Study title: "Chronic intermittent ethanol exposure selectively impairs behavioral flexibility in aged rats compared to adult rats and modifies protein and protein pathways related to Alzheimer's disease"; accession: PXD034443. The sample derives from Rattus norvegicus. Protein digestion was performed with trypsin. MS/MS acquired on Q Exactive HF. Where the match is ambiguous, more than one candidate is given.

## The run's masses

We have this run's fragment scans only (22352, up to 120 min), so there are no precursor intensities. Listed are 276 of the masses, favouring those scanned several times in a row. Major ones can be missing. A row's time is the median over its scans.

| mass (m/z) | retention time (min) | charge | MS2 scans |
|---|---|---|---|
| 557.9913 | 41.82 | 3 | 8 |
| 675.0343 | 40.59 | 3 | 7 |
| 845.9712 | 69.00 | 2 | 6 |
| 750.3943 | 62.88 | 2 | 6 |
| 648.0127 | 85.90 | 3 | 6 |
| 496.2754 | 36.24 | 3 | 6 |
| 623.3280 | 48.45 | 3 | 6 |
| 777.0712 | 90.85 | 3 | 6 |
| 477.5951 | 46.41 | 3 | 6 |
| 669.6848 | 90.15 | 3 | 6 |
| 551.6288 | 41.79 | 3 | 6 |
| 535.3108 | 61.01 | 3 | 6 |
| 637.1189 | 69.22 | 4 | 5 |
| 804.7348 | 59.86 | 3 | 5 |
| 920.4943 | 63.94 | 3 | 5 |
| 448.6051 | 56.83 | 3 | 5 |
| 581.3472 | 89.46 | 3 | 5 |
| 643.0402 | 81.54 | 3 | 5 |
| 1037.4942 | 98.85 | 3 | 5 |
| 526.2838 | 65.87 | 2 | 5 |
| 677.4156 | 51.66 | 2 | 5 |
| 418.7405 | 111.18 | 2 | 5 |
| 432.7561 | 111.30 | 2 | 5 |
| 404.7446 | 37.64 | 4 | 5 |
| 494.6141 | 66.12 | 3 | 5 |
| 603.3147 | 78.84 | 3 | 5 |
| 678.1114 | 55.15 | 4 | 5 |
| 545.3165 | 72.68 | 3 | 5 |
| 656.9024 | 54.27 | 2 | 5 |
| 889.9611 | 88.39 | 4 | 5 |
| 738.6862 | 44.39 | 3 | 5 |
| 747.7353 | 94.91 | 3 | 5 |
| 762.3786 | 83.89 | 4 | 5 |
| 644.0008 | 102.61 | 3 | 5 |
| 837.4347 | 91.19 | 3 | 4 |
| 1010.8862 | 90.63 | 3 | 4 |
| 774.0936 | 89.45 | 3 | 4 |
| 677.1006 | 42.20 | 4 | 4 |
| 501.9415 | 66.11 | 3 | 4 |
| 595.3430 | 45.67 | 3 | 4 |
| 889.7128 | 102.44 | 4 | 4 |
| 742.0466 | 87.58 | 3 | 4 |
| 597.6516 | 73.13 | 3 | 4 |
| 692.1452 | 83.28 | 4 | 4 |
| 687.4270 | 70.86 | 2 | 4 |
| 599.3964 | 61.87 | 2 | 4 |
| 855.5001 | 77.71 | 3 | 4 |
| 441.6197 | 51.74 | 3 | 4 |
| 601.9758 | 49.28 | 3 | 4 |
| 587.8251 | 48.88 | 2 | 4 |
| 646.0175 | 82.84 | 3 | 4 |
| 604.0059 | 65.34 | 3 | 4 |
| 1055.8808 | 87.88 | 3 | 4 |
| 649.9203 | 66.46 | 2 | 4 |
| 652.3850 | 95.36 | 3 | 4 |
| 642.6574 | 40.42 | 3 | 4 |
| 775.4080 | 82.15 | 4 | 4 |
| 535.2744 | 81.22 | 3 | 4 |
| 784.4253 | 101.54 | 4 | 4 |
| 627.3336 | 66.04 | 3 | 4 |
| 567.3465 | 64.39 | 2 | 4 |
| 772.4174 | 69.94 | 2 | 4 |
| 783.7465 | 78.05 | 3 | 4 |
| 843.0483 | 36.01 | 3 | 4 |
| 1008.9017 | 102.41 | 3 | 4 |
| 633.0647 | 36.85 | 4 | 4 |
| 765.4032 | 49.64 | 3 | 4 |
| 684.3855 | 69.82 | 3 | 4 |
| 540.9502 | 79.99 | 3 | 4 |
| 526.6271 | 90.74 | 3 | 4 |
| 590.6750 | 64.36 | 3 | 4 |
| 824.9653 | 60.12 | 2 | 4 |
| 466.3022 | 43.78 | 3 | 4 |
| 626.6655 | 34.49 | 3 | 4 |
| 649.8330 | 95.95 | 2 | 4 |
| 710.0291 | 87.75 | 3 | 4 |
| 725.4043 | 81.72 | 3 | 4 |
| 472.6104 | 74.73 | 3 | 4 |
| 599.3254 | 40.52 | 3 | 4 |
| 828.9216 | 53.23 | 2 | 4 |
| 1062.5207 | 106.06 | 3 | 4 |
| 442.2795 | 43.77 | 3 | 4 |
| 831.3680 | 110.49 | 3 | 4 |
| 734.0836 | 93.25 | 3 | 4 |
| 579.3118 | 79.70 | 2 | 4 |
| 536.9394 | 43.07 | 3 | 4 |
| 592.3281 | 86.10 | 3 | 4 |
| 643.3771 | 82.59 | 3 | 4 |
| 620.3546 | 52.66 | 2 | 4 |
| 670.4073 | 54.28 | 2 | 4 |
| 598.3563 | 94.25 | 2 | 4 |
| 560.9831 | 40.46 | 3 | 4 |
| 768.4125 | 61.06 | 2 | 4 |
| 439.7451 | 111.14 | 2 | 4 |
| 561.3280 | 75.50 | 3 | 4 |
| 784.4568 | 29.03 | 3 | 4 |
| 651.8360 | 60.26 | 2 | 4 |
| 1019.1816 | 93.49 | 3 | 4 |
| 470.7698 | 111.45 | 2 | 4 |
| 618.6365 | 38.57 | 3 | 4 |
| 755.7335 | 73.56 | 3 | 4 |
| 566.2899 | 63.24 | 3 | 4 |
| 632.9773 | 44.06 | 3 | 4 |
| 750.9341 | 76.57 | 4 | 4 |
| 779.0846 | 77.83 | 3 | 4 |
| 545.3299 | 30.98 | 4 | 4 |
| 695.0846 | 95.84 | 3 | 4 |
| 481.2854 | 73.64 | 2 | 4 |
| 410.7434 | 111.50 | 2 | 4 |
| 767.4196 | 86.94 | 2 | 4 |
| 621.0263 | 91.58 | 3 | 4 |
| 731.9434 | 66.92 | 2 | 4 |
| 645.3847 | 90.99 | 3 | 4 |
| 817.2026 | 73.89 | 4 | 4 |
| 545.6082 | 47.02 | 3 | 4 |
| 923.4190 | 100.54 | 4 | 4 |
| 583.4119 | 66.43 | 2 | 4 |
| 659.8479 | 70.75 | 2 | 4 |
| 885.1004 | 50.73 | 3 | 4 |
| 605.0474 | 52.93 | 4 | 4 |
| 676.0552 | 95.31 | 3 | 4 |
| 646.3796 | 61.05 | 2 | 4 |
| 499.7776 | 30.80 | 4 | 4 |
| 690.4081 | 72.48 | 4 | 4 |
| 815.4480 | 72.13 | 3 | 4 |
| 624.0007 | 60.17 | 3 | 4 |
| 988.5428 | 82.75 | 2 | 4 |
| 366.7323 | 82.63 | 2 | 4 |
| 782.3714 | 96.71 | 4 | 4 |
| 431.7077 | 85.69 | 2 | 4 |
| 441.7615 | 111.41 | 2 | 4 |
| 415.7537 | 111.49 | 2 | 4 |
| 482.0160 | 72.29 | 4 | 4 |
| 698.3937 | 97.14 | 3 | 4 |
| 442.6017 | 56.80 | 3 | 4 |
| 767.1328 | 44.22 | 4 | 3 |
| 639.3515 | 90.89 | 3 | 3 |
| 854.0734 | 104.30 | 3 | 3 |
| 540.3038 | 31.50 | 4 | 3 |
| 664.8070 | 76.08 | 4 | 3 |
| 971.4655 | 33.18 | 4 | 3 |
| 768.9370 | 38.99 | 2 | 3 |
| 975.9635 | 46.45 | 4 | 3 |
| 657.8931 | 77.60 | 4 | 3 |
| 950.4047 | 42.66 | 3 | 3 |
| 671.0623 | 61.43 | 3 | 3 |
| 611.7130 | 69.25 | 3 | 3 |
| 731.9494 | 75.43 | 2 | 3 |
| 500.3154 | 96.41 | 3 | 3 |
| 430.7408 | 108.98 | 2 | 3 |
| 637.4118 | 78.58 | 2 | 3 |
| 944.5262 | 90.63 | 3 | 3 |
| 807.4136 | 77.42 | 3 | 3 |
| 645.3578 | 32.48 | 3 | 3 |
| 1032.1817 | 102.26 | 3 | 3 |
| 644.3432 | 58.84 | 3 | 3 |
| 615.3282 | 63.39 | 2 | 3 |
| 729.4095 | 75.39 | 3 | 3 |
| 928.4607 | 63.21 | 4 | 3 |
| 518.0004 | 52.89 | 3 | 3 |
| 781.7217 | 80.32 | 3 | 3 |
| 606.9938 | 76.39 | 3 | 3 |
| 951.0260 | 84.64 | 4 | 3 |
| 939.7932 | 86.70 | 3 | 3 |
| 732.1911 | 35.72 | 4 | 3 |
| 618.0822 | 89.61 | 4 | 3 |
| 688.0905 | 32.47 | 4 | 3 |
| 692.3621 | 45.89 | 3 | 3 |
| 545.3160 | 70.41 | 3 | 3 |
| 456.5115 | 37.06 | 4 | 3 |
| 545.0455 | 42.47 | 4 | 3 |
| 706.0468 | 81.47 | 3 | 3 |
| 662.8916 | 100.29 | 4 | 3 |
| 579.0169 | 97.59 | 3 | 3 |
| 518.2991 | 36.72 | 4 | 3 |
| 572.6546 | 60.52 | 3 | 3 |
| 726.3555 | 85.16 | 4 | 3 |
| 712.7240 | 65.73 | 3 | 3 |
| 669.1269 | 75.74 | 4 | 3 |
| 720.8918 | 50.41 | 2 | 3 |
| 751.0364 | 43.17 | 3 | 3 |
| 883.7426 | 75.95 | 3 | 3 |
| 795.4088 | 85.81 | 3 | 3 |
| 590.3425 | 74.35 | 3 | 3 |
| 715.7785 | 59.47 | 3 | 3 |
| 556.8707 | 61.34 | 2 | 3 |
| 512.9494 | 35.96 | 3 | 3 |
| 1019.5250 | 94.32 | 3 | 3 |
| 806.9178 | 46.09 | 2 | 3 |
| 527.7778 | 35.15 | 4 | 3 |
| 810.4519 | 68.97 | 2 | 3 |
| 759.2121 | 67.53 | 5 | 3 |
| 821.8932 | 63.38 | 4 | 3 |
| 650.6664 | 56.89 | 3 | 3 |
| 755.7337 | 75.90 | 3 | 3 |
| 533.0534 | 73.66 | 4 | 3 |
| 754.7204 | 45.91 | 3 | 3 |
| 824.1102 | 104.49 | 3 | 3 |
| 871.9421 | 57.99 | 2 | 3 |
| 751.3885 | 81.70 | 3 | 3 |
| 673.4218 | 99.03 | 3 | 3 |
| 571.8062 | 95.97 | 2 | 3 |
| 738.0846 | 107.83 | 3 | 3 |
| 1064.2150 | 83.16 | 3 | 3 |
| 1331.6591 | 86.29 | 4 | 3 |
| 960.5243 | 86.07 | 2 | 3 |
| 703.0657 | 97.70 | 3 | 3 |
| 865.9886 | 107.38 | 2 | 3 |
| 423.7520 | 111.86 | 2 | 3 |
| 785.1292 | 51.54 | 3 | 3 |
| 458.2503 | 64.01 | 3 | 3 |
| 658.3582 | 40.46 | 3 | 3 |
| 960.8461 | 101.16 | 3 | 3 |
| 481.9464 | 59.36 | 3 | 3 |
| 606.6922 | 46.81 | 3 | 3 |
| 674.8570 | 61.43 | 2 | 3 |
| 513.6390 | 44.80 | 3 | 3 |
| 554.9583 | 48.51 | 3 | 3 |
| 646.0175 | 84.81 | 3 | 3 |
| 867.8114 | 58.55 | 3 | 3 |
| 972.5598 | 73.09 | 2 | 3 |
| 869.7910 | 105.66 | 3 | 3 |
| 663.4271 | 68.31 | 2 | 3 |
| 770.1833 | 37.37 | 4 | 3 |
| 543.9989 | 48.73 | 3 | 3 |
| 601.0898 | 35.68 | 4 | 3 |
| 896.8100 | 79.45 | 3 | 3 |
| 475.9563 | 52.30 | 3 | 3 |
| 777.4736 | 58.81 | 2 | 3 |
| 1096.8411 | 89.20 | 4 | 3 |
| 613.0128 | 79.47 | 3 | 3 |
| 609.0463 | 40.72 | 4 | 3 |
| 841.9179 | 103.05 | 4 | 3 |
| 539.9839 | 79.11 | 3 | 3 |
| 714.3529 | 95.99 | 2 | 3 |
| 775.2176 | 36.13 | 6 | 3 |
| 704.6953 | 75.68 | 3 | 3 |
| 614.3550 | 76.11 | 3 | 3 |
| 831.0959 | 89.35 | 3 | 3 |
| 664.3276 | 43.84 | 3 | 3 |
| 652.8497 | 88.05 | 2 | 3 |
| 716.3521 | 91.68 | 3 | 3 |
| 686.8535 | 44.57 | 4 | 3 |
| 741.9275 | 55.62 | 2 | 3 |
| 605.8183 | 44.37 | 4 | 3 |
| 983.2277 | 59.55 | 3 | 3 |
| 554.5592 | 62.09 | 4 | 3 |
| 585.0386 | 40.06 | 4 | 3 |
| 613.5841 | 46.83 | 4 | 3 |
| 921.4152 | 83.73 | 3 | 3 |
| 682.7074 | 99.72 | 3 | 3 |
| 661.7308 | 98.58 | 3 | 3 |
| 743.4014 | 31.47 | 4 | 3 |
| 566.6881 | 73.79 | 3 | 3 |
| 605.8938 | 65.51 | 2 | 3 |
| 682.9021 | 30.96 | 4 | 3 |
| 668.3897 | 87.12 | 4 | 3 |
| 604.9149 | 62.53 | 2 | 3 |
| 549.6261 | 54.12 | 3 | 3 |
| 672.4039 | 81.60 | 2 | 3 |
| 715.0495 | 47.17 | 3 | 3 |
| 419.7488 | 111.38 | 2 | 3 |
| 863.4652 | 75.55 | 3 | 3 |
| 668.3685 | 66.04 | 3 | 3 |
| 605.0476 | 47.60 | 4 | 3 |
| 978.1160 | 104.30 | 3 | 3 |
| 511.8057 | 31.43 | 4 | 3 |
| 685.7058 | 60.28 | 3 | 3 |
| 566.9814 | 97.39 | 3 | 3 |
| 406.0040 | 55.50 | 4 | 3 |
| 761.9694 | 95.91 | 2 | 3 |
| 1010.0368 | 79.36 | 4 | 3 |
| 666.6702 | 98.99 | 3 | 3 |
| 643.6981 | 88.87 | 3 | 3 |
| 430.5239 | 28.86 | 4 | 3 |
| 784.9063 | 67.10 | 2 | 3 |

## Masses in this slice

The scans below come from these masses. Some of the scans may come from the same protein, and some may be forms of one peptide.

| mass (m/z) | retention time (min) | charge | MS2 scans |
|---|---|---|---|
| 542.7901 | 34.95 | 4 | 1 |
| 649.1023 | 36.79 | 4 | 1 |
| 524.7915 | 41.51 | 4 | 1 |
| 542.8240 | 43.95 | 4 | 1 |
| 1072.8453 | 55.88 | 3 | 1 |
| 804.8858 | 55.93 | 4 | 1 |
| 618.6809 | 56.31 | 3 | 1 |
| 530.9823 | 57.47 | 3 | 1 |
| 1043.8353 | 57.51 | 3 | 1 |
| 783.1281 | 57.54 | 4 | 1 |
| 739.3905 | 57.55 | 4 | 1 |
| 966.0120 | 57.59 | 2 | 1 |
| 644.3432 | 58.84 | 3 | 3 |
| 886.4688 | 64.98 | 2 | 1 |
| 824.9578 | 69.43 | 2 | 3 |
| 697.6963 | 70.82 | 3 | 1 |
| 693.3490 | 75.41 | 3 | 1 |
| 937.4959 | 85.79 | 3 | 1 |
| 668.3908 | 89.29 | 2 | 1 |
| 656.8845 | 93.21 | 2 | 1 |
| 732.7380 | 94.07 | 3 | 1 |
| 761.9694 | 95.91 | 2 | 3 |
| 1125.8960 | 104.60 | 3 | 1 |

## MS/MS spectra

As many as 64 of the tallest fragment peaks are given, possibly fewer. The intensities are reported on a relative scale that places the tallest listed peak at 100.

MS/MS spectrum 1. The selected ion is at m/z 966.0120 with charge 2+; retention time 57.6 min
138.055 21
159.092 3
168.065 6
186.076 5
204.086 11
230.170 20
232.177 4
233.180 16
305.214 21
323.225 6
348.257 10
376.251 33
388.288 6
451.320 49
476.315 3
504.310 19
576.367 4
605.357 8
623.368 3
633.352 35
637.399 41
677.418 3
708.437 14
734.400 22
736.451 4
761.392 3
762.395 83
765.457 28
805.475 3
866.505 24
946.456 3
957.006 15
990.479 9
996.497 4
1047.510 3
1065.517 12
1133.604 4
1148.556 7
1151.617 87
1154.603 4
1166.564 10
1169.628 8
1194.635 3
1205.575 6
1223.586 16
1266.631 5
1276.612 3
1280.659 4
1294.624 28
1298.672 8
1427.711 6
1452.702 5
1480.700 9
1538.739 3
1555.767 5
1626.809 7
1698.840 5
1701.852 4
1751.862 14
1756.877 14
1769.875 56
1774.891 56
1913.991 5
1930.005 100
Labelled peaks: [(159.092, "imm. W"), (305.214, "intact tag"), (348.257, "a1"), (376.251, "b1"), (451.320, "y1"), (476.315, "a2"), (504.310, "b2"), (605.357, "a3"), (633.352, "b3"), (637.399, "y2"), (708.437, "y3"), (734.400, "a4"), (762.395, "b4"), (765.457, "y4"), (866.505, "y5"), (946.456, "b5-H2O"), (957.006, "parent-H2O²⁺"), (1047.510, "b6-H2O"), (1065.517, "b6"), (1148.556, "b7-H2O"), (1151.617, "y7-H2O"), (1166.564, "b7"), (1169.628, "y7"), (1205.575, "b8-H2O"), (1223.586, "b8"), (1266.631, "a9"), (1276.612, "b9-H2O"), (1280.659, "y8-H2O"), (1294.624, "b9"), (1298.672, "y8"), (1427.711, "y9"), (1452.702, "a10"), (1480.700, "b10"), (1538.739, "y10-NH3"), (1555.767, "y10")]
Sequence: [+304.2071]-AQEEW[+15.9949]TTGAWK[+304.2071]
ID confidence: medium

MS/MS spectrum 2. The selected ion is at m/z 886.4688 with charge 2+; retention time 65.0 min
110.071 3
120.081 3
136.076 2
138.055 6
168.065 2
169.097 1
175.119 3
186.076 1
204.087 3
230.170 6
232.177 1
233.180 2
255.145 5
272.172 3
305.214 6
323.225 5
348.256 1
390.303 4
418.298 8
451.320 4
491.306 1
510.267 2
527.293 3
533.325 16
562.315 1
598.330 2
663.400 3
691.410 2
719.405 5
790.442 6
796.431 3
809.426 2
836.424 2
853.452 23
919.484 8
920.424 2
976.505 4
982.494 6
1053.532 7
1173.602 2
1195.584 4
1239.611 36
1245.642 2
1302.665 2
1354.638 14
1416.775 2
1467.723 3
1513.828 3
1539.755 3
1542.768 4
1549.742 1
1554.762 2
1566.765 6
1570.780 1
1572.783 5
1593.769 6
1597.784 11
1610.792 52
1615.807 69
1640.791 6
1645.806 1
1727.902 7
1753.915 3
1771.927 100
Labelled peaks: [(175.119, "y1"), (255.145, "y2-NH3"), (272.172, "y2"), (305.214, "intact tag"), (390.303, "a1"), (418.298, "b1"), (510.267, "y5-NH3"), (527.293, "y5"), (533.325, "b2"), (598.330, "y6"), (691.410, "a3"), (719.405, "b3"), (790.442, "b4"), (796.431, "y8"), (836.424, "y9-NH3"), (853.452, "y9"), (919.484, "b5"), (976.505, "b6"), (982.494, "y10"), (1053.532, "y11"), (1239.611, "y12"), (1245.642, "b9"), (1302.665, "b10"), (1354.638, "y13"), (1771.927, "parent")]
Sequence: [+304.2071]-LDWAEGPTAGPTPR
ID confidence: high

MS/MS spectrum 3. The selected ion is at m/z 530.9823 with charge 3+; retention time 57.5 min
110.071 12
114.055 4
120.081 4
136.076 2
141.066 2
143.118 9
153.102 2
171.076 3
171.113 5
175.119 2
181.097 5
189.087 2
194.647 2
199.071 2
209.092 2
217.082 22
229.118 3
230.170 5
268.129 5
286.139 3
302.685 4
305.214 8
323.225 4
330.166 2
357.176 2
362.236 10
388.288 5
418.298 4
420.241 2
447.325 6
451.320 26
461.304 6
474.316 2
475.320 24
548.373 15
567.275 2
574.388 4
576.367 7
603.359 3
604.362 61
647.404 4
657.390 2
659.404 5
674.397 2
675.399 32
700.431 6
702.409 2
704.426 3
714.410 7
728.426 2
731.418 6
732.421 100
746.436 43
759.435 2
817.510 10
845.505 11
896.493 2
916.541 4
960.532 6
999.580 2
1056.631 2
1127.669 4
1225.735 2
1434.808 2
Labelled peaks: [(143.118, "int GL-CO"), (153.102, "int T[-18.0106]P-CO"), (171.076, "int DT[-18.0106]-CO"), (171.113, "int GL"), (181.097, "int T[-18.0106]P"), (199.071, "int DT[-18.0106]"), (229.118, "int LD"), (286.139, "int GLD"), (305.214, "intact tag"), (357.176, "int AGLD"), (362.236, "b1"), (447.325, "a2"), (451.320, "y1"), (475.320, "b2"), (548.373, "y2"), (576.367, "a3"), (604.362, "b3"), (647.404, "a4"), (657.390, "b4-H2O"), (675.399, "b4"), (704.426, "a5"), (714.410, "b5-H2O"), (728.426, "y4-H2O"), (732.421, "b5"), (746.436, "y4"), (817.510, "a6"), (845.505, "b6"), (916.541, "y6"), (960.532, "b7")]
Sequence: [+304.2071]-GLEAGLDT[-18.0106]PK[+304.2071]
ID confidence: fairly high

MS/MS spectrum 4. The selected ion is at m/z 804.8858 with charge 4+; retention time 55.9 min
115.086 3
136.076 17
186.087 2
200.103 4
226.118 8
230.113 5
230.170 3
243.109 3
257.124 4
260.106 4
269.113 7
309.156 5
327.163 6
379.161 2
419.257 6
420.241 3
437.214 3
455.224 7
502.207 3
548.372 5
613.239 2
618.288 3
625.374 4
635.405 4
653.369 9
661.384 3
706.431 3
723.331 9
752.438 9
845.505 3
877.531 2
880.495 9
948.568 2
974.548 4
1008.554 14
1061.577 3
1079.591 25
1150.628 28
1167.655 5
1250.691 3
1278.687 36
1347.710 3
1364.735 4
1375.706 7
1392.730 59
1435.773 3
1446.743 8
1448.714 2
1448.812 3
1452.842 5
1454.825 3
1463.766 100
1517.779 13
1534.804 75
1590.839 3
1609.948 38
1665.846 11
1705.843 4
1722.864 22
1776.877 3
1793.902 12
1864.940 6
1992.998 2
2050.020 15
Labelled peaks: [(136.076, "imm. Y"), (186.087, "int NA"), (200.103, "int QA"), (226.118, "int QP"), (230.113, "int QT"), (243.109, "int QN"), (257.124, "int QQ"), (260.106, "int AMG"), (269.113, "y2"), (379.161, "y3-H2O"), (419.257, "b1"), (455.224, "int QPQT"), (618.288, "int PQTQY"), (625.374, "a3"), (653.369, "b3"), (723.331, "y6"), (752.438, "b4"), (880.495, "b5"), (1008.554, "b6"), (1061.577, "b7-H2O"), (1079.591, "b7"), (1150.628, "b8"), (1250.691, "a9"), (1278.687, "b9"), (1364.735, "a10"), (1375.706, "b10-NH3"), (1392.730, "b10"), (1435.773, "a11"), (1446.743, "b11-NH3"), (1463.766, "b11"), (1517.779, "b12-NH3"), (1534.804, "b12"), (1665.846, "b13"), (1705.843, "b14-NH3"), (1722.864, "b14"), (1776.877, "b15-NH3"), (1793.902, "b15"), (1864.940, "b16"), (1992.998, "b17"), (2050.020, "b18")]
Sequence: [+304.2071]-NPHVQQAAQNAAMGAAQGAMNQPQTQYS
ID confidence: high

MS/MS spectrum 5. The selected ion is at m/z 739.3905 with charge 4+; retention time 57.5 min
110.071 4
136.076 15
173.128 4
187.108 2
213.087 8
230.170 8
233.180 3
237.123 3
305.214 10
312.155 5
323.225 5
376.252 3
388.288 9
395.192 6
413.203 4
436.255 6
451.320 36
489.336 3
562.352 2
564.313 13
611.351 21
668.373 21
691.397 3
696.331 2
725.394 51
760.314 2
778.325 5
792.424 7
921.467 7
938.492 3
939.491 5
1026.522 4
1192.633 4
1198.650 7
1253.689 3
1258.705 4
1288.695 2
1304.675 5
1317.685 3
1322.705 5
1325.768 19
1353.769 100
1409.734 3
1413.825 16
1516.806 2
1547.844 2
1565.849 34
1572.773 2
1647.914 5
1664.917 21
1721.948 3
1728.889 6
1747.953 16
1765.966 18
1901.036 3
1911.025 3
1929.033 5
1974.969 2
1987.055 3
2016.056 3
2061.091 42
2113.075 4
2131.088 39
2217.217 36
Labelled peaks: [(136.076, "imm. Y"), (213.087, "int PD"), (305.214, "intact tag"), (312.155, "int PDV"), (413.203, "int PDVT"), (436.255, "b1"), (451.320, "y1"), (562.352, "int EK[+304.2071]"), (564.313, "b2"), (611.351, "y2"), (668.373, "y3"), (691.397, "int EEK[+304.2071]"), (725.394, "y4"), (792.424, "b4"), (921.467, "b5"), (939.491, "y6"), (1026.522, "y7"), (1325.768, "a6"), (1353.769, "b6"), (1547.844, "b8-H2O"), (1565.849, "b8"), (1664.917, "b9"), (1747.953, "b10-H2O"), (1765.966, "b10"), (1901.036, "a11"), (1911.025, "b11-H2O"), (1929.033, "b11"), (2016.056, "b12"), (2113.075, "b13-H2O"), (2131.088, "b13")]
Sequence: [+304.2071]-MQVEEK[+304.2071]PDVTYSDVGGC[+57.0215]K[+304.2071]
ID confidence: high

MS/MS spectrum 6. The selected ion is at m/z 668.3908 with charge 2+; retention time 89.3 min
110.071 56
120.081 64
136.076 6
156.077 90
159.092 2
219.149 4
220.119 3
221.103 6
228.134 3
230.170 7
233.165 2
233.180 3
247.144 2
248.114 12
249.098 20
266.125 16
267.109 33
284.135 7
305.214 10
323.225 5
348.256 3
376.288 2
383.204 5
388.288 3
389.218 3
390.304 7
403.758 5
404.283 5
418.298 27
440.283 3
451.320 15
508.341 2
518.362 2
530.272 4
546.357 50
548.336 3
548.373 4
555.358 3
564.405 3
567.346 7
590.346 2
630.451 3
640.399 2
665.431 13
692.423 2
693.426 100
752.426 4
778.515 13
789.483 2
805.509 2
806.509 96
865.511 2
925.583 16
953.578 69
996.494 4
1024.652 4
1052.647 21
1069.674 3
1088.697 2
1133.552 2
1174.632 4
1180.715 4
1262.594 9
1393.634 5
Labelled peaks: [(110.071, "imm. H"), (120.081, "imm. F"), (156.077, "y1"), (219.149, "int FV-CO"), (228.134, "int VQ"), (247.144, "int FV"), (266.125, "y2-H2O"), (267.109, "y2-NH3"), (284.135, "y2"), (305.214, "intact tag"), (383.204, "y3"), (389.218, "int QFL"), (390.304, "a1"), (418.298, "b1"), (518.362, "a2"), (530.272, "y4"), (546.357, "b2"), (665.431, "a3"), (693.426, "b3"), (778.515, "a4"), (789.483, "b4-NH3"), (806.509, "b4"), (925.583, "a5"), (953.578, "b5"), (1024.652, "a6"), (1052.647, "b6"), (1180.715, "b7")]
Sequence: [+304.2071]-LQFLFVQH
ID confidence: high

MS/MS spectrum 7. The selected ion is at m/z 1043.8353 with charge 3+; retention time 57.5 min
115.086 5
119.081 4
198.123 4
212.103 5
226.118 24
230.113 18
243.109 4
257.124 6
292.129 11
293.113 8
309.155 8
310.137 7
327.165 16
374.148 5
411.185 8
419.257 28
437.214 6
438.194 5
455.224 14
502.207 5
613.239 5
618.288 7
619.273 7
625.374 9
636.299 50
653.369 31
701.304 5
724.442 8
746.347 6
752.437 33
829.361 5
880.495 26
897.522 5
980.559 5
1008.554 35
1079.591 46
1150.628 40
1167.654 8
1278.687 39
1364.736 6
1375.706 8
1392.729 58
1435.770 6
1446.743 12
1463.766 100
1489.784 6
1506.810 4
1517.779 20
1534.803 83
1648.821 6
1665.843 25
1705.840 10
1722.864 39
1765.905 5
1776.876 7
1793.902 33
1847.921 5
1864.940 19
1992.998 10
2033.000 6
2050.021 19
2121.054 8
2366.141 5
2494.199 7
Against scan 4, the neutral mass is about 87.03 Da lighter. Shared peaks include scan 4's b11, b12, b13, b14, b15, b16, b17 and b18. Shifted by that mass: that scan's y6 to 636.299 (y5 here).
Labelled peaks: [(198.123, "int QP-CO"), (212.103, "int QT-H2O"), (226.118, "int QP"), (230.113, "int QT"), (243.109, "int QN"), (257.124, "int QQ"), (292.129, "y2-H2O"), (293.113, "y2-NH3"), (309.155, "int PQT-H2O"), (310.137, "y2"), (327.165, "int PQT"), (374.148, "int MNQ"), (411.185, "y3"), (419.257, "b1"), (455.224, "int QPQT"), (618.288, "y5-H2O"), (619.273, "y5-NH3"), (625.374, "a3"), (636.299, "y5"), (653.369, "b3"), (724.442, "a4"), (746.347, "y6-H2O"), (752.437, "b4"), (880.495, "b5"), (980.559, "a6"), (1008.554, "b6"), (1079.591, "b7"), (1150.628, "b8"), (1278.687, "b9"), (1364.736, "a10"), (1375.706, "b10-NH3"), (1392.729, "b10"), (1435.770, "a11"), (1446.743, "b11-NH3"), (1463.766, "b11"), (1506.810, "a12"), (1517.779, "b12-NH3"), (1534.803, "b12"), (1648.821, "b13-NH3"), (1665.843, "b13"), (1705.840, "b14-NH3"), (1722.864, "b14"), (1765.905, "a15"), (1776.876, "b15-NH3"), (1793.902, "b15"), (1847.921, "b16-NH3"), (1864.940, "b16"), (1992.998, "b17"), (2033.000, "b18-NH3"), (2050.021, "b18"), (2121.054, "b19"), (2366.141, "b21"), (2494.199, "b22")]
Sequence: [+304.2071]-NPHVQQAAQNAAMGAAQGAMNQPQTQY
ID confidence: high

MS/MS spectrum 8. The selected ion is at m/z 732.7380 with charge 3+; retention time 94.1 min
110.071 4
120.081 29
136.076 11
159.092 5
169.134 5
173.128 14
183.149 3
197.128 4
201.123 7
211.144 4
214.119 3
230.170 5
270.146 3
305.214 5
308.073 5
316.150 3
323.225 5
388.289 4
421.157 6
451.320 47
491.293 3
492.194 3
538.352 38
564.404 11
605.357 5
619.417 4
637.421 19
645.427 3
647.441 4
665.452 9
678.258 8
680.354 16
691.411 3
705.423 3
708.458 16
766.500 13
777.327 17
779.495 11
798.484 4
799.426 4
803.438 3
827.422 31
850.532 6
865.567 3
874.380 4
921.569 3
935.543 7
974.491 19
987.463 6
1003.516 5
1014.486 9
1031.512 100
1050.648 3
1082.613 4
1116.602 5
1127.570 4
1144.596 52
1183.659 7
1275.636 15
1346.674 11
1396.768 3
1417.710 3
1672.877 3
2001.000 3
Labelled peaks: [(120.081, "imm. F"), (214.119, "int AAA"), (305.214, "intact tag"), (451.320, "y1"), (538.352, "y2"), (637.421, "y3"), (680.354, "b4"), (708.458, "y4"), (779.495, "y5"), (799.426, "a5"), (827.422, "b5"), (850.532, "y6"), (921.569, "y7"), (974.491, "b6"), (1003.516, "a7"), (1014.486, "b7-NH3"), (1031.512, "b7"), (1116.602, "a8"), (1127.570, "b8-NH3"), (1144.596, "b8"), (1275.636, "b9"), (1346.674, "b10"), (1417.710, "b11")]
Sequence: [+304.2071]-SSSNFFGLMAAAAVSK[+304.2071]
ID confidence: high

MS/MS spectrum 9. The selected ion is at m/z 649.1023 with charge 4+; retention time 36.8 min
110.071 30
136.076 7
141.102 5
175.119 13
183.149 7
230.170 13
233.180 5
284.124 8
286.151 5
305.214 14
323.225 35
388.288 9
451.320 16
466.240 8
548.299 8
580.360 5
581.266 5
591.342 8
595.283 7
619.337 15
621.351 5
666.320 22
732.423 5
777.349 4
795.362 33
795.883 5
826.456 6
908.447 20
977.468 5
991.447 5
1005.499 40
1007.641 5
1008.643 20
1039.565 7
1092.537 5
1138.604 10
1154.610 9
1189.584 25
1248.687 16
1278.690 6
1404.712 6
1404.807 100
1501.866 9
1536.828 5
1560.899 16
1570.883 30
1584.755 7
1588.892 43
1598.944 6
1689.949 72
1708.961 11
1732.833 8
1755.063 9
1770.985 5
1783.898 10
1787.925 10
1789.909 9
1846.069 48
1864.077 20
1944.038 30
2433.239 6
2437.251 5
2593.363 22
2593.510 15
Labelled peaks: [(136.076, "imm. Y"), (175.119, "y1"), (286.151, "y2-NH3"), (305.214, "intact tag"), (466.240, "y3"), (595.283, "y4"), (666.320, "y5"), (777.349, "y6-H2O"), (795.362, "y6"), (908.447, "y7"), (1005.499, "y8"), (1008.643, "b3"), (1092.537, "y9"), (1189.584, "y10"), (1404.807, "b7"), (1501.866, "b8"), (1560.899, "a9"), (1570.883, "b9-H2O"), (1588.892, "b9")]
Sequence: [+304.2071]-K[+304.2071]RDPPSDPSPLEAEYQR
ID confidence: high

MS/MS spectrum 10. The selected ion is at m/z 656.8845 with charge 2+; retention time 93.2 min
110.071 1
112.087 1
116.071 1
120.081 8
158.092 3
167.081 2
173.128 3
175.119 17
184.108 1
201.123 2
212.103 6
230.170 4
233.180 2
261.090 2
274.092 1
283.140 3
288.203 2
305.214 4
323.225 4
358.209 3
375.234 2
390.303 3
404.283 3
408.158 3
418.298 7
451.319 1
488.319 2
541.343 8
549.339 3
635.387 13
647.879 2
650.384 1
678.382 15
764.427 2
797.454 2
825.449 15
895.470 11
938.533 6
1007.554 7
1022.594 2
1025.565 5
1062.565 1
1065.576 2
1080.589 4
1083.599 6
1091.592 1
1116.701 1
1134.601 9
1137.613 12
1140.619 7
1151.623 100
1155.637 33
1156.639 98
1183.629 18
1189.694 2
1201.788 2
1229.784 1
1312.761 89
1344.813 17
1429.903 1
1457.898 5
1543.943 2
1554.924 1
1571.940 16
Labelled peaks: [(112.087, "imm. R-NH3"), (120.081, "imm. F"), (158.092, "y1-NH3"), (175.119, "y1"), (288.203, "y2"), (305.214, "intact tag"), (358.209, "y3-NH3"), (375.234, "y3"), (390.303, "a1"), (408.158, "int MEF"), (418.298, "b1"), (488.319, "y4"), (549.339, "b2"), (635.387, "y5"), (647.879, "parent-H2O²⁺"), (650.384, "a3"), (678.382, "b3"), (764.427, "y6"), (797.454, "a4"), (825.449, "b4"), (895.470, "y7"), (938.533, "b5"), (1007.554, "b6-H2O"), (1025.565, "b6"), (1312.761, "parent")]
Sequence: [+304.2071]-IMEFLSLR
ID confidence: high

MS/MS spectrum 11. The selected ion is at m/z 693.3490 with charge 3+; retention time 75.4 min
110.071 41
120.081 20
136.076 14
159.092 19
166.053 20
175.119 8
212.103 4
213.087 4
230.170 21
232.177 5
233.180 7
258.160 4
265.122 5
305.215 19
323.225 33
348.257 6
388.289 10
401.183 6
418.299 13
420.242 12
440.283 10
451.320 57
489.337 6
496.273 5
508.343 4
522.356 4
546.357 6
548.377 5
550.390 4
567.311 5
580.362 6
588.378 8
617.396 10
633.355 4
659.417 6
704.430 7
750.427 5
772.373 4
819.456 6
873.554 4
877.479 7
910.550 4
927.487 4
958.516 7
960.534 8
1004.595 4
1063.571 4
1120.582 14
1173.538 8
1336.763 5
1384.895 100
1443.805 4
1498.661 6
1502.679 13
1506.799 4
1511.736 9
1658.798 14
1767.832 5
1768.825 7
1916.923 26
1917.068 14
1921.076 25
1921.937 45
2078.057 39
Labelled peaks: [(120.081, "imm. F"), (136.076, "imm. Y"), (305.215, "intact tag"), (420.242, "b1"), (451.320, "y1"), (522.356, "y2"), (567.311, "b2"), (1173.538, "b8"), (1511.736, "y11"), (1658.798, "y12")]
Sequence: [+304.2071]-DFPGLSDDYYGAK[+304.2071] + a sodium ion in place of a proton (+21.982 Da) (site open)
ID confidence: low

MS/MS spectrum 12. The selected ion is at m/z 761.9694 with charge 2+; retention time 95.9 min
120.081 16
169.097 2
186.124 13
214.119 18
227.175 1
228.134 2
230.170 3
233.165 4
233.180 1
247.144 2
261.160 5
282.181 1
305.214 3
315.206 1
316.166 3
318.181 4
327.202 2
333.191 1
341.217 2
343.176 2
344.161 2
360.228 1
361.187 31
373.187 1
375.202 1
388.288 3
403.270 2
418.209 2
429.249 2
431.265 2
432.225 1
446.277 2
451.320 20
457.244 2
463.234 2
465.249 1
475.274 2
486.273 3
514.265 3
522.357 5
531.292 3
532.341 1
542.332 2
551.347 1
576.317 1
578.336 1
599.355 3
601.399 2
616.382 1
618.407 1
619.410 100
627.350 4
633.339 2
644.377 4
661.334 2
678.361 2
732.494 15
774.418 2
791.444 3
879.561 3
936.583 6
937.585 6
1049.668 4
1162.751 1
Labelled peaks: [(120.081, "imm. F"), (169.097, "int PA"), (186.124, "a2"), (214.119, "b2"), (227.175, "int LL"), (233.165, "int FL-CO"), (247.144, "int VF"), (261.160, "int FL"), (282.181, "int IPA"), (305.214, "intact tag"), (318.181, "int LGF"), (333.191, "a3"), (343.176, "b3-H2O"), (344.161, "b3-NH3"), (360.228, "int VFL"), (361.187, "b3"), (429.249, "int FIPA"), (431.265, "int FLLG"), (451.320, "y1"), (457.244, "b4-NH3"), (522.357, "y2"), (601.399, "y3-H2O"), (616.382, "a6"), (619.410, "y3"), (627.350, "b6-NH3"), (644.377, "b6"), (732.494, "y4"), (774.418, "b7-NH3"), (791.444, "b7"), (879.561, "y5"), (936.583, "y6"), (937.585, "y6 13C"), (1049.668, "y7"), (1162.751, "y8")]
Sequence: NVFLLGFIPAK[+304.2071]
ID confidence: high

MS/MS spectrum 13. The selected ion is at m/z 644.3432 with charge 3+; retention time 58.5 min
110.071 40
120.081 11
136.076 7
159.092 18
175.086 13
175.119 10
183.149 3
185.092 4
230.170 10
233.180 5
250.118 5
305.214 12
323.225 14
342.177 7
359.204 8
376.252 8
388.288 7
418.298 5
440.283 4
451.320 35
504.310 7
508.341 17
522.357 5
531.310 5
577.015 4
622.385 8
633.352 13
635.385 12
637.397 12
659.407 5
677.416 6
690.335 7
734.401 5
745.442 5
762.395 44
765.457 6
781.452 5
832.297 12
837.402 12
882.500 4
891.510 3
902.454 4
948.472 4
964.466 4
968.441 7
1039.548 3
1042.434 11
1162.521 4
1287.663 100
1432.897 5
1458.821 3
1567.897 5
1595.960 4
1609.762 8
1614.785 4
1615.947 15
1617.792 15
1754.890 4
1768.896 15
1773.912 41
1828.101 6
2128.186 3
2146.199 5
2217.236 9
Labelled peaks: [(159.092, "imm. W"), (305.214, "intact tag"), (376.252, "b1"), (451.320, "y1"), (504.310, "b2"), (633.352, "b3"), (635.385, "y2-H2O"), (734.401, "a4"), (762.395, "b4"), (781.452, "y4"), (882.500, "y5"), (948.472, "b5")]
Sequence: [+304.2071]-AQEEWTTGAW[+15.9949]K[+304.2071]
ID confidence: very low
Alternatives: [+304.2071]-AQEEW[+15.9949]TTGAWK[+304.2071] [very low]

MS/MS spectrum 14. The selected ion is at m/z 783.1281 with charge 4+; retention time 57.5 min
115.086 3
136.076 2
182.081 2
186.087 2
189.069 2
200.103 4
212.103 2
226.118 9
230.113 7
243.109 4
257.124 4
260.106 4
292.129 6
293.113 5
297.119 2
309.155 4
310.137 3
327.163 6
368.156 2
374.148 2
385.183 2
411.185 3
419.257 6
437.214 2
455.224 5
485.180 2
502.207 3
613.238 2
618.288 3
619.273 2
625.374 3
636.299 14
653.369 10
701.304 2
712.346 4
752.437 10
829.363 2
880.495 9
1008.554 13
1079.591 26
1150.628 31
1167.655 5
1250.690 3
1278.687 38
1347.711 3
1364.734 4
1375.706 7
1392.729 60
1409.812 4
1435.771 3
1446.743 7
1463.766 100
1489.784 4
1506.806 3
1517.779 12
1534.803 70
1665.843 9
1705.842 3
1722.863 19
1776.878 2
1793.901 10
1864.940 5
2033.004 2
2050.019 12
The same neutral mass as scan 7, in a different charge state and at about the same time. Recurring here: scan 7's b13, b14, b15, b16, b18, y2, y3 and y5.
Labelled peaks: [(136.076, "imm. Y"), (182.081, "y1"), (186.087, "int NA"), (189.069, "int MG"), (200.103, "int QA"), (212.103, "int QT-H2O"), (226.118, "int QP"), (230.113, "int QT"), (243.109, "int QN"), (257.124, "int QQ"), (260.106, "int AMG"), (292.129, "y2-H2O"), (293.113, "y2-NH3"), (309.155, "int PQT-H2O"), (310.137, "y2"), (327.163, "int PQT"), (374.148, "int MNQ"), (385.183, "int AAQN"), (411.185, "y3"), (419.257, "b1"), (455.224, "int QPQT"), (618.288, "y5-H2O"), (619.273, "y5-NH3"), (625.374, "a3"), (636.299, "y5"), (653.369, "b3"), (752.437, "b4"), (880.495, "b5"), (1008.554, "b6"), (1079.591, "b7"), (1150.628, "b8"), (1250.690, "a9"), (1278.687, "b9"), (1364.734, "a10"), (1375.706, "b10-NH3"), (1392.729, "b10"), (1435.771, "a11"), (1446.743, "b11-NH3"), (1463.766, "b11"), (1506.806, "a12"), (1517.779, "b12-NH3"), (1534.803, "b12"), (1665.843, "b13"), (1705.842, "b14-NH3"), (1722.863, "b14"), (1776.878, "b15-NH3"), (1793.901, "b15"), (1864.940, "b16"), (2033.004, "b18-NH3"), (2050.019, "b18")]
Sequence: [+304.2071]-NPHVQQAAQNAAMGAAQGAMNQPQTQY
ID confidence: high

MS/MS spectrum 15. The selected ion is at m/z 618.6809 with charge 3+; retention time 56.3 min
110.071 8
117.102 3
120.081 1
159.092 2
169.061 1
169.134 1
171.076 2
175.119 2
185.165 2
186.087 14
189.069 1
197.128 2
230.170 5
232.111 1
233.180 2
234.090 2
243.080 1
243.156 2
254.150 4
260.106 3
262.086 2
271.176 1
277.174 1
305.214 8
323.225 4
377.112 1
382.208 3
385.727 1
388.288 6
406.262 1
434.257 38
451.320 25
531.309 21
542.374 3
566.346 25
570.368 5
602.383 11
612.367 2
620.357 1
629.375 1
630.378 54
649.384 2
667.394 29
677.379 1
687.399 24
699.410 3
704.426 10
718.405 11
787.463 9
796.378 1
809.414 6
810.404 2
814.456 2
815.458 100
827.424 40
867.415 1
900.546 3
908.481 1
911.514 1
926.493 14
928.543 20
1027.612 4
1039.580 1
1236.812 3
Labelled peaks: [(169.134, "int PV-CO"), (186.087, "int GQ"), (197.128, "int PV"), (232.111, "int VC[+57.0215]-CO"), (234.090, "int C[+57.0215]T-CO"), (254.150, "int PVG"), (260.106, "int VC[+57.0215]"), (262.086, "int C[+57.0215]T"), (305.214, "intact tag"), (377.112, "int C[+57.0215]TD"), (382.208, "int PVGQ"), (406.262, "a1"), (434.257, "b1"), (451.320, "y1"), (531.309, "b2"), (566.346, "y2"), (602.383, "a3"), (612.367, "b3-H2O"), (630.378, "b3"), (649.384, "y3-H2O"), (667.394, "y3"), (687.399, "b4"), (787.463, "a5"), (809.414, "y4-H2O"), (810.404, "y4-NH3"), (815.458, "b5"), (827.424, "y4"), (900.546, "a6"), (908.481, "y5-H2O"), (911.514, "b6-NH3"), (926.493, "y5"), (928.543, "b6"), (1027.612, "b7"), (1039.580, "y6")]
Sequence: [+304.2071]-EPVGQIVC[+57.0215]TDK[+304.2071]
ID confidence: high

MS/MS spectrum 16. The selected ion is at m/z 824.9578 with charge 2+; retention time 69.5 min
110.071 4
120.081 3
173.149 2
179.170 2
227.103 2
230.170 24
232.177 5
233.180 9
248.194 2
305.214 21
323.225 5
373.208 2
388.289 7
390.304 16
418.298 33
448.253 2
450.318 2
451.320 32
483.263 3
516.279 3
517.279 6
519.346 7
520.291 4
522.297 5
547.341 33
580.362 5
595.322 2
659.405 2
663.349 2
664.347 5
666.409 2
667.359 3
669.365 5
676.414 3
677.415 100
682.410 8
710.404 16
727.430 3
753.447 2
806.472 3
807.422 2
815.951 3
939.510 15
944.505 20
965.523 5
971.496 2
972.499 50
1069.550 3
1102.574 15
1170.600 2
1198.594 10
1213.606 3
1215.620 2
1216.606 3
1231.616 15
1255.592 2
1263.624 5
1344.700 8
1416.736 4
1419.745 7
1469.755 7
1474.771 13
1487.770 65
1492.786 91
Labelled peaks: [(120.081, "imm. F"), (227.103, "int PE"), (305.214, "intact tag"), (390.304, "a1"), (418.298, "b1"), (451.320, "y1"), (519.346, "a2"), (547.341, "b2"), (580.362, "y2"), (659.405, "y3-H2O"), (677.415, "y3"), (682.410, "a3"), (710.404, "b3"), (806.472, "y4-H2O"), (807.422, "b4-H2O"), (815.951, "parent-H2O²⁺"), (939.510, "y5"), (944.505, "a5"), (972.499, "b5"), (1069.550, "b6"), (1102.574, "y6"), (1170.600, "a7"), (1198.594, "b7"), (1213.606, "y7-H2O"), (1231.616, "y7")]
Sequence: [+304.2071]-LEYDFPEK[+304.2071]
ID confidence: high

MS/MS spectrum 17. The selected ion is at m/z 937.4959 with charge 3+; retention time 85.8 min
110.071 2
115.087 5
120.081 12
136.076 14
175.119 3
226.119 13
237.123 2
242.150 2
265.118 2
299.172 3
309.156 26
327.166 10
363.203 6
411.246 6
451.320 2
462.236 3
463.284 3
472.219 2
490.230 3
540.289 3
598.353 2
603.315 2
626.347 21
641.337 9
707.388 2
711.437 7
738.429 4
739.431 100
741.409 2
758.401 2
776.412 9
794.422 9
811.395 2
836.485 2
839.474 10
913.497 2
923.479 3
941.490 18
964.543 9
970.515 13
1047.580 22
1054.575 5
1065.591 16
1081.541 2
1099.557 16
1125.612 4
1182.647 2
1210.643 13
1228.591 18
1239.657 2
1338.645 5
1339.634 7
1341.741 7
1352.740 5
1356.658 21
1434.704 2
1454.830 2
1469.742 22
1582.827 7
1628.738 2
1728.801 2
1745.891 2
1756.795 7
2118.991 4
Labelled peaks: [(110.071, "imm. H"), (136.076, "imm. Y"), (175.119, "y1"), (226.119, "int PQ"), (237.123, "int TY-CO"), (242.150, "int IQ"), (265.118, "int TY"), (309.156, "int PQT-H2O"), (327.166, "int PQT"), (411.246, "y3"), (463.284, "b2"), (490.230, "int PQTY"), (540.289, "y4"), (598.353, "a3"), (603.315, "int PQTYI"), (626.347, "b3"), (641.337, "y5"), (711.437, "a4"), (739.431, "b4"), (836.485, "b5"), (839.474, "y7"), (964.543, "b6"), (970.515, "y8"), (1047.580, "b7-H2O"), (1065.591, "b7"), (1081.541, "y9-H2O"), (1099.557, "y9"), (1210.643, "b8-H2O"), (1228.591, "y10"), (1338.645, "y11-H2O"), (1339.634, "y11-NH3"), (1341.741, "b9"), (1356.658, "y11"), (1454.830, "b10"), (1469.742, "y12"), (1582.827, "y13"), (1745.891, "y14")]
Sequence: [+304.2071]-GTYLPQTYIIQEEMVVTEHVR
ID confidence: high

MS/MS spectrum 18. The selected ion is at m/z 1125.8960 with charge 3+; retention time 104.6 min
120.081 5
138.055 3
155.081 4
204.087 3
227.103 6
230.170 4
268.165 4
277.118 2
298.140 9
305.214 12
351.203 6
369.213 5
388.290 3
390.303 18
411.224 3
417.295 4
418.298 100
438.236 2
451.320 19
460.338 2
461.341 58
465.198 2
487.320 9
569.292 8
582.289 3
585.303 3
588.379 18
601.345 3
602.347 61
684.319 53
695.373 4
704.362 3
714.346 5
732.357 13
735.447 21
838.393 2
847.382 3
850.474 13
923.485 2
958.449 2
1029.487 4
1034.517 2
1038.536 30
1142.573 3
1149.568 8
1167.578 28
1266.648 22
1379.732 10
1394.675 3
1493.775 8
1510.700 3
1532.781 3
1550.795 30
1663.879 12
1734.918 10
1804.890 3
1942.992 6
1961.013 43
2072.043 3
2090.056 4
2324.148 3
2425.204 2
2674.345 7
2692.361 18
Labelled peaks: [(120.081, "imm. F"), (155.081, "int PG"), (227.103, "int EP"), (268.165, "int PGL"), (277.118, "int FE"), (298.140, "int PEA"), (305.214, "intact tag"), (369.213, "int PGLT"), (390.303, "a1"), (411.224, "int PEAL"), (418.298, "b1"), (451.320, "y1"), (465.198, "int TSFE"), (569.292, "b2"), (582.289, "int PEALGN"), (588.379, "y2"), (684.319, "b3"), (735.447, "y3"), (838.393, "b5"), (850.474, "y4"), (923.485, "y14-H2O²⁺"), (1034.517, "b7-H2O"), (1038.536, "y6"), (1149.568, "y7-H2O"), (1167.578, "y7"), (1266.648, "y8"), (1379.732, "y9"), (1493.775, "y10"), (1532.781, "y11-H2O"), (1550.795, "y11"), (1663.879, "y12"), (1734.918, "y13"), (1942.992, "y15-H2O"), (1961.013, "y15"), (2072.043, "y16-H2O"), (2090.056, "y16"), (2324.148, "y18"), (2425.204, "y19"), (2674.345, "y22-H2O"), (2692.361, "y22")]
Sequence: [+304.2071]-IC[+47.9847]DPGLTSFEPEALGNLVEGMDFHK[+304.2071]
ID confidence: fairly high

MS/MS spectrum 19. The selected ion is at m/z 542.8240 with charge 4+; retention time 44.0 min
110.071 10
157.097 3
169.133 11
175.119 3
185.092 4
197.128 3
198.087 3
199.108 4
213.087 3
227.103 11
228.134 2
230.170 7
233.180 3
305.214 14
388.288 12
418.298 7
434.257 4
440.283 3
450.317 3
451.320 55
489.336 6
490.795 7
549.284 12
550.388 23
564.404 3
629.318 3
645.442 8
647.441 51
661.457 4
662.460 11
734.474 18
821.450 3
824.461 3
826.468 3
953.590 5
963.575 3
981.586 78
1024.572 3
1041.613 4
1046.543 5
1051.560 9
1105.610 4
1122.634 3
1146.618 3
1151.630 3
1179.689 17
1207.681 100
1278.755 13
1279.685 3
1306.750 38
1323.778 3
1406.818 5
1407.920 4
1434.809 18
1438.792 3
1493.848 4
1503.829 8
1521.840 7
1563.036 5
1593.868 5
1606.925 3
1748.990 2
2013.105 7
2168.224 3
Labelled peaks: [(157.097, "int SP-CO"), (169.133, "int PV-CO"), (185.092, "int SP"), (197.128, "int PV"), (199.108, "int PE-CO"), (227.103, "int PE"), (228.134, "int VQ"), (305.214, "intact tag"), (434.257, "b1"), (451.320, "y1"), (549.284, "b2"), (550.388, "y2"), (647.441, "y3"), (734.474, "y4"), (953.590, "a3"), (963.575, "b3-H2O"), (981.586, "b3"), (1179.689, "a5"), (1207.681, "b5"), (1278.755, "a6"), (1306.750, "b6"), (1406.818, "a7"), (1434.809, "b7"), (1493.848, "a8"), (1503.829, "b8-H2O"), (1521.840, "b8")]
Sequence: [+304.2071]-EDK[+304.2071]PEVQSPVK[+304.2071]
ID confidence: high

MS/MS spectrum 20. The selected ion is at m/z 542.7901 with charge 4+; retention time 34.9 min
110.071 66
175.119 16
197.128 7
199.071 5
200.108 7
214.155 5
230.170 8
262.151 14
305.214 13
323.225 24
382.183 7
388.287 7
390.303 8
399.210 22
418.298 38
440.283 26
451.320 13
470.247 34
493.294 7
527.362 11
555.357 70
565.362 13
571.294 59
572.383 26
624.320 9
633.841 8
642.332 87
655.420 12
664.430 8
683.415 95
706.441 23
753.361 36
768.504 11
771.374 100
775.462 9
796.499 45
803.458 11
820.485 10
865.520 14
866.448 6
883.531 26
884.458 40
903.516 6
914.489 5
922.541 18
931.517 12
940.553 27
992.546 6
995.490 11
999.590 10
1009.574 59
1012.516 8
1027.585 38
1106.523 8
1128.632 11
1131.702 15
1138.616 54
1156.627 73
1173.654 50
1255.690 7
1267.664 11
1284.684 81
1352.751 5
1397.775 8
Labelled peaks: [(110.071, "imm. H"), (175.119, "y1"), (200.108, "y3²⁺"), (262.151, "y2"), (305.214, "intact tag"), (382.183, "y3-NH3"), (390.303, "a1"), (399.210, "y3"), (418.298, "b1"), (470.247, "y4"), (527.362, "a2"), (555.357, "b2"), (571.294, "y5"), (624.320, "y6-H2O"), (633.841, "b9-H2O²⁺"), (642.332, "y6"), (655.420, "a3"), (683.415, "b3"), (753.361, "y7-H2O"), (768.504, "a4"), (771.374, "y7"), (796.499, "b4"), (865.520, "b5-H2O"), (866.448, "y8-H2O"), (883.531, "b5"), (884.458, "y8"), (922.541, "b6-H2O"), (940.553, "b6"), (995.490, "y9-NH3"), (999.590, "a7"), (1009.574, "b7-H2O"), (1012.516, "y9"), (1027.585, "b7"), (1128.632, "a8"), (1138.616, "b8-H2O"), (1156.627, "b8"), (1267.664, "b9-NH3"), (1284.684, "b9"), (1397.775, "b10")]
Sequence: [+304.2071]-LHQLSGSEQLEATAHSR
ID confidence: high

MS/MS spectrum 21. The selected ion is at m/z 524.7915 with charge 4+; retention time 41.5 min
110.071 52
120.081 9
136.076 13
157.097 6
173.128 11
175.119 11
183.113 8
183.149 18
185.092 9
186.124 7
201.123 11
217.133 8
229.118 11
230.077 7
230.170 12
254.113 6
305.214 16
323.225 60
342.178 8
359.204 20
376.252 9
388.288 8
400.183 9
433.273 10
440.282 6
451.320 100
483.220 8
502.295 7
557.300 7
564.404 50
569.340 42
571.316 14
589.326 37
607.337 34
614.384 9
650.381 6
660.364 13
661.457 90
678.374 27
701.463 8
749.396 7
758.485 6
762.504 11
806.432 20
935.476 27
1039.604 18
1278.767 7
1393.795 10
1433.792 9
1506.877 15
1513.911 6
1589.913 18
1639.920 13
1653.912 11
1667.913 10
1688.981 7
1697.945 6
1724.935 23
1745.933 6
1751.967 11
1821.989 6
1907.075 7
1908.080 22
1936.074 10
Labelled peaks: [(305.214, "intact tag"), (376.252, "b1"), (400.183, "int PSSQ"), (433.273, "b2"), (451.320, "y1"), (502.295, "b3-H2O"), (564.404, "y2"), (589.326, "b4-H2O"), (607.337, "b4"), (650.381, "a5"), (660.364, "b5-H2O"), (661.457, "y3"), (678.374, "b5"), (762.504, "y4"), (806.432, "b6"), (935.476, "b7")]
Sequence: [+304.2071]-AGSSAQEPSSQTPLK[+304.2071]
ID confidence: high

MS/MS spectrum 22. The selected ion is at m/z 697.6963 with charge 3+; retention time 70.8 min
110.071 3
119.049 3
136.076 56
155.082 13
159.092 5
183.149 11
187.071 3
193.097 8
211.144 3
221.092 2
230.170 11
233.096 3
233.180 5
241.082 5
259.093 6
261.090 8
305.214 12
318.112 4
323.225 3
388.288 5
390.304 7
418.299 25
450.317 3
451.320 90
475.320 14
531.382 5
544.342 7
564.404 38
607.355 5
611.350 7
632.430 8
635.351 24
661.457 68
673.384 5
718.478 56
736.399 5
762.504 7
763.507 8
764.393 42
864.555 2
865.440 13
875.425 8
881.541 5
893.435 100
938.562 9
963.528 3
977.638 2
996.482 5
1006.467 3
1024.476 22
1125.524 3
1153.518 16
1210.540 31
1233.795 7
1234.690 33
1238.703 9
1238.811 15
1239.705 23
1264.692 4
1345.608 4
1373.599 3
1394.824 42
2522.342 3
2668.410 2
Labelled peaks: [(136.076, "imm. Y"), (155.082, "int GP"), (183.149, "int PL-CO"), (187.071, "int EG"), (193.097, "int GY-CO"), (211.144, "int PL"), (221.092, "int GY"), (233.096, "int EM-CO"), (241.082, "int EE-H2O"), (259.093, "int EE"), (261.090, "int EM"), (305.214, "intact tag"), (318.112, "int MEG"), (390.304, "a1"), (418.299, "b1"), (451.320, "y1"), (475.320, "b2"), (564.404, "y2"), (607.355, "a3"), (635.351, "b3"), (661.457, "y3"), (718.478, "y4"), (736.399, "a4"), (764.393, "b4"), (865.440, "a5"), (875.425, "b5-H2O"), (881.541, "y5"), (893.435, "b5"), (938.562, "y6"), (996.482, "a6"), (1006.467, "b6-H2O"), (1024.476, "b6"), (1125.524, "a7"), (1153.518, "b7"), (1210.540, "b8"), (1345.608, "a9"), (1373.599, "b9")]
Sequence: [+304.2071]-LGC[+57.0215]EEMEGYGPLK[+304.2071]
ID confidence: high

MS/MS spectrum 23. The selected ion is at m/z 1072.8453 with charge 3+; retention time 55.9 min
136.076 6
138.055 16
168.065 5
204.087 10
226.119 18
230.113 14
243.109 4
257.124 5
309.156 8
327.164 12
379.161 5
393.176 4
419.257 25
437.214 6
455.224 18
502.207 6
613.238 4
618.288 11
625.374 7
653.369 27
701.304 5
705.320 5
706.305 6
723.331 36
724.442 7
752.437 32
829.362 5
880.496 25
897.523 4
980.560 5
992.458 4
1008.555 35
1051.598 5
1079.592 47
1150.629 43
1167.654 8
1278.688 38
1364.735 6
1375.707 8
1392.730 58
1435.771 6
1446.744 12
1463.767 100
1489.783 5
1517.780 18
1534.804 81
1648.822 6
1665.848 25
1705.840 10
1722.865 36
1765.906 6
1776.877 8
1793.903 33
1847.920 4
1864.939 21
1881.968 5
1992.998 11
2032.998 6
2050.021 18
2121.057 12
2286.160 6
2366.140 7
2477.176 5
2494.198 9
Same neutral mass as scan 4, in a different charge state and at about the same time. Recurring here: that scan's b12, b13, b14, b15, b16, b17, b18 and y6.
Labelled peaks: [(136.076, "imm. Y"), (226.119, "int QP"), (230.113, "int QT"), (243.109, "int QN"), (257.124, "int QQ"), (309.156, "int PQT-H2O"), (327.164, "int PQT"), (379.161, "y3-H2O"), (393.176, "int TQY"), (419.257, "b1"), (455.224, "int QPQT"), (618.288, "int PQTQY"), (625.374, "a3"), (653.369, "b3"), (705.320, "y6-H2O"), (706.305, "y6-NH3"), (723.331, "y6"), (724.442, "a4"), (752.437, "b4"), (880.496, "b5"), (980.560, "a6"), (1008.555, "b6"), (1051.598, "a7"), (1079.592, "b7"), (1150.629, "b8"), (1278.688, "b9"), (1364.735, "a10"), (1375.707, "b10-NH3"), (1392.730, "b10"), (1435.771, "a11"), (1446.744, "b11-NH3"), (1463.767, "b11"), (1517.780, "b12-NH3"), (1534.804, "b12"), (1648.822, "b13-NH3"), (1665.848, "b13"), (1705.840, "b14-NH3"), (1722.865, "b14"), (1765.906, "a15"), (1776.877, "b15-NH3"), (1793.903, "b15"), (1847.920, "b16-NH3"), (1864.939, "b16"), (1992.998, "b17"), (2032.998, "b18-NH3"), (2050.021, "b18"), (2121.057, "b19"), (2366.140, "b21"), (2477.176, "b22-NH3"), (2494.198, "b22")]
Sequence: [+304.2071]-NPHVQQAAQNAAMGAAQGAMNQPQTQYS
ID confidence: high

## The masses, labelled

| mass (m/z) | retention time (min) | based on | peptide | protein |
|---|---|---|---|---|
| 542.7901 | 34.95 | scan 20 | [+304.2071]-LHQLSGSEQLEATAHSR | Spag9 |
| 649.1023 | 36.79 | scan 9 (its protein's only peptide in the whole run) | [+304.2071]-K[+304.2071]RDPPSDPSPLEAEYQR | Ptprc (rests on one peptide) |
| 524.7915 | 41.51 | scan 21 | [+304.2071]-AGSSAQEPSSQTPLK[+304.2071] | Spag9 |
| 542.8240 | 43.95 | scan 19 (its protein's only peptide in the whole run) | [+304.2071]-EDK[+304.2071]PEVQSPVK[+304.2071] | Ube2o (rests on one peptide) |
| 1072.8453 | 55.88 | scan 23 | [+304.2071]-NPHVQQAAQNAAMGAAQGAMNQPQTQYS | Scamp5 |
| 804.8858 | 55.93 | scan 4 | [+304.2071]-NPHVQQAAQNAAMGAAQGAMNQPQTQYS | Scamp5 |
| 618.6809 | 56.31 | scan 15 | [+304.2071]-EPVGQIVC[+57.0215]TDK[+304.2071] | Wdfy3 |
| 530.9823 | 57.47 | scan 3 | [+304.2071]-GLEAGLDT[-18.0106]PK[+304.2071] | Elfn2 |
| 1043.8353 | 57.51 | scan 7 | [+304.2071]-NPHVQQAAQNAAMGAAQGAMNQPQTQY | Scamp5 |
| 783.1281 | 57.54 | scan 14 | [+304.2071]-NPHVQQAAQNAAMGAAQGAMNQPQTQY | Scamp5 |
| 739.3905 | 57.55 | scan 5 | [+304.2071]-MQVEEK[+304.2071]PDVTYSDVGGC[+57.0215]K[+304.2071] | Psmc2 |
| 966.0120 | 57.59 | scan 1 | [+304.2071]-AQEEW[+15.9949]TTGAWK[+304.2071] (uncertain) | Scamp5, if the peptide is right |
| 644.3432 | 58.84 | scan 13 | [+304.2071]-AQEEWTTGAW[+15.9949]K[+304.2071] (only a guess) | Scamp5, if the peptide is right |
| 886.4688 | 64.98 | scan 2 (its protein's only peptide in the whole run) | [+304.2071]-LDWAEGPTAGPTPR | Fhip1b (rests on one peptide) |
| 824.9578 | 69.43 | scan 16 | [+304.2071]-LEYDFPEK[+304.2071] | Pdpk1 |
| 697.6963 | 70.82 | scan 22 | [+304.2071]-LGC[+57.0215]EEMEGYGPLK[+304.2071] | Pdpk1 |
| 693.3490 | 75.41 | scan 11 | [+304.2071]-DFPGLSDDYYGAK[+304.2071], carrying a sodium ion in place of a proton (+21.982 Da) at an undetermined site (only a guess) | Dlg3, if the peptide is right |
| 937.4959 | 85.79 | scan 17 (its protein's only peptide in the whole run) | [+304.2071]-GTYLPQTYIIQEEMVVTEHVR | Itm2c (rests on one peptide) |
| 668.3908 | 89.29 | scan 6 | [+304.2071]-LQFLFVQH | Elfn2 |
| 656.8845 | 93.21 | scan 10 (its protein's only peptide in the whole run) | [+304.2071]-IMEFLSLR | Hsd11b1 (rests on one peptide) |
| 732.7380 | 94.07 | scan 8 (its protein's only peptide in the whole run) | [+304.2071]-SSSNFFGLMAAAAVSK[+304.2071] | Slc25a33 (rests on one peptide) |
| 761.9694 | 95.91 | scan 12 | NVFLLGFIPAK[+304.2071] | Upf1 |
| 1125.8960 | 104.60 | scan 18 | [+304.2071]-IC[+47.9847]DPGLTSFEPEALGNLVEGMDFHK[+304.2071] | Camk2g |

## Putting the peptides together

- Scans 3 and 6: 2 peptides of RCG59981 (Elfn2, A6HSL8). These scans cover residues 129-136 and 486-495 of its 881 residues.
- Scans 4, 7, 14 and 23: 2 peptides of Secretory carrier-associated membrane protein 5 (Scamp5, Q9JKE3). These scans cover residues 197-224 of its 235 residues. Scans 1 and 13 may belong here too.
- Scans 16 and 22: 2 peptides of 3-phosphoinositide-dependent protein kinase 1 (Pdpk1, O55173). These scans cover residues 300-307 and 328-340 of its 559 residues.
- Scans 20 and 21: 2 peptides of C-Jun-amino-terminal kinase-interacting protein 4 (Spag9, A0A0G2K6E8). These scans cover residues 179-195 and 1270-1284 of its 1352 residues.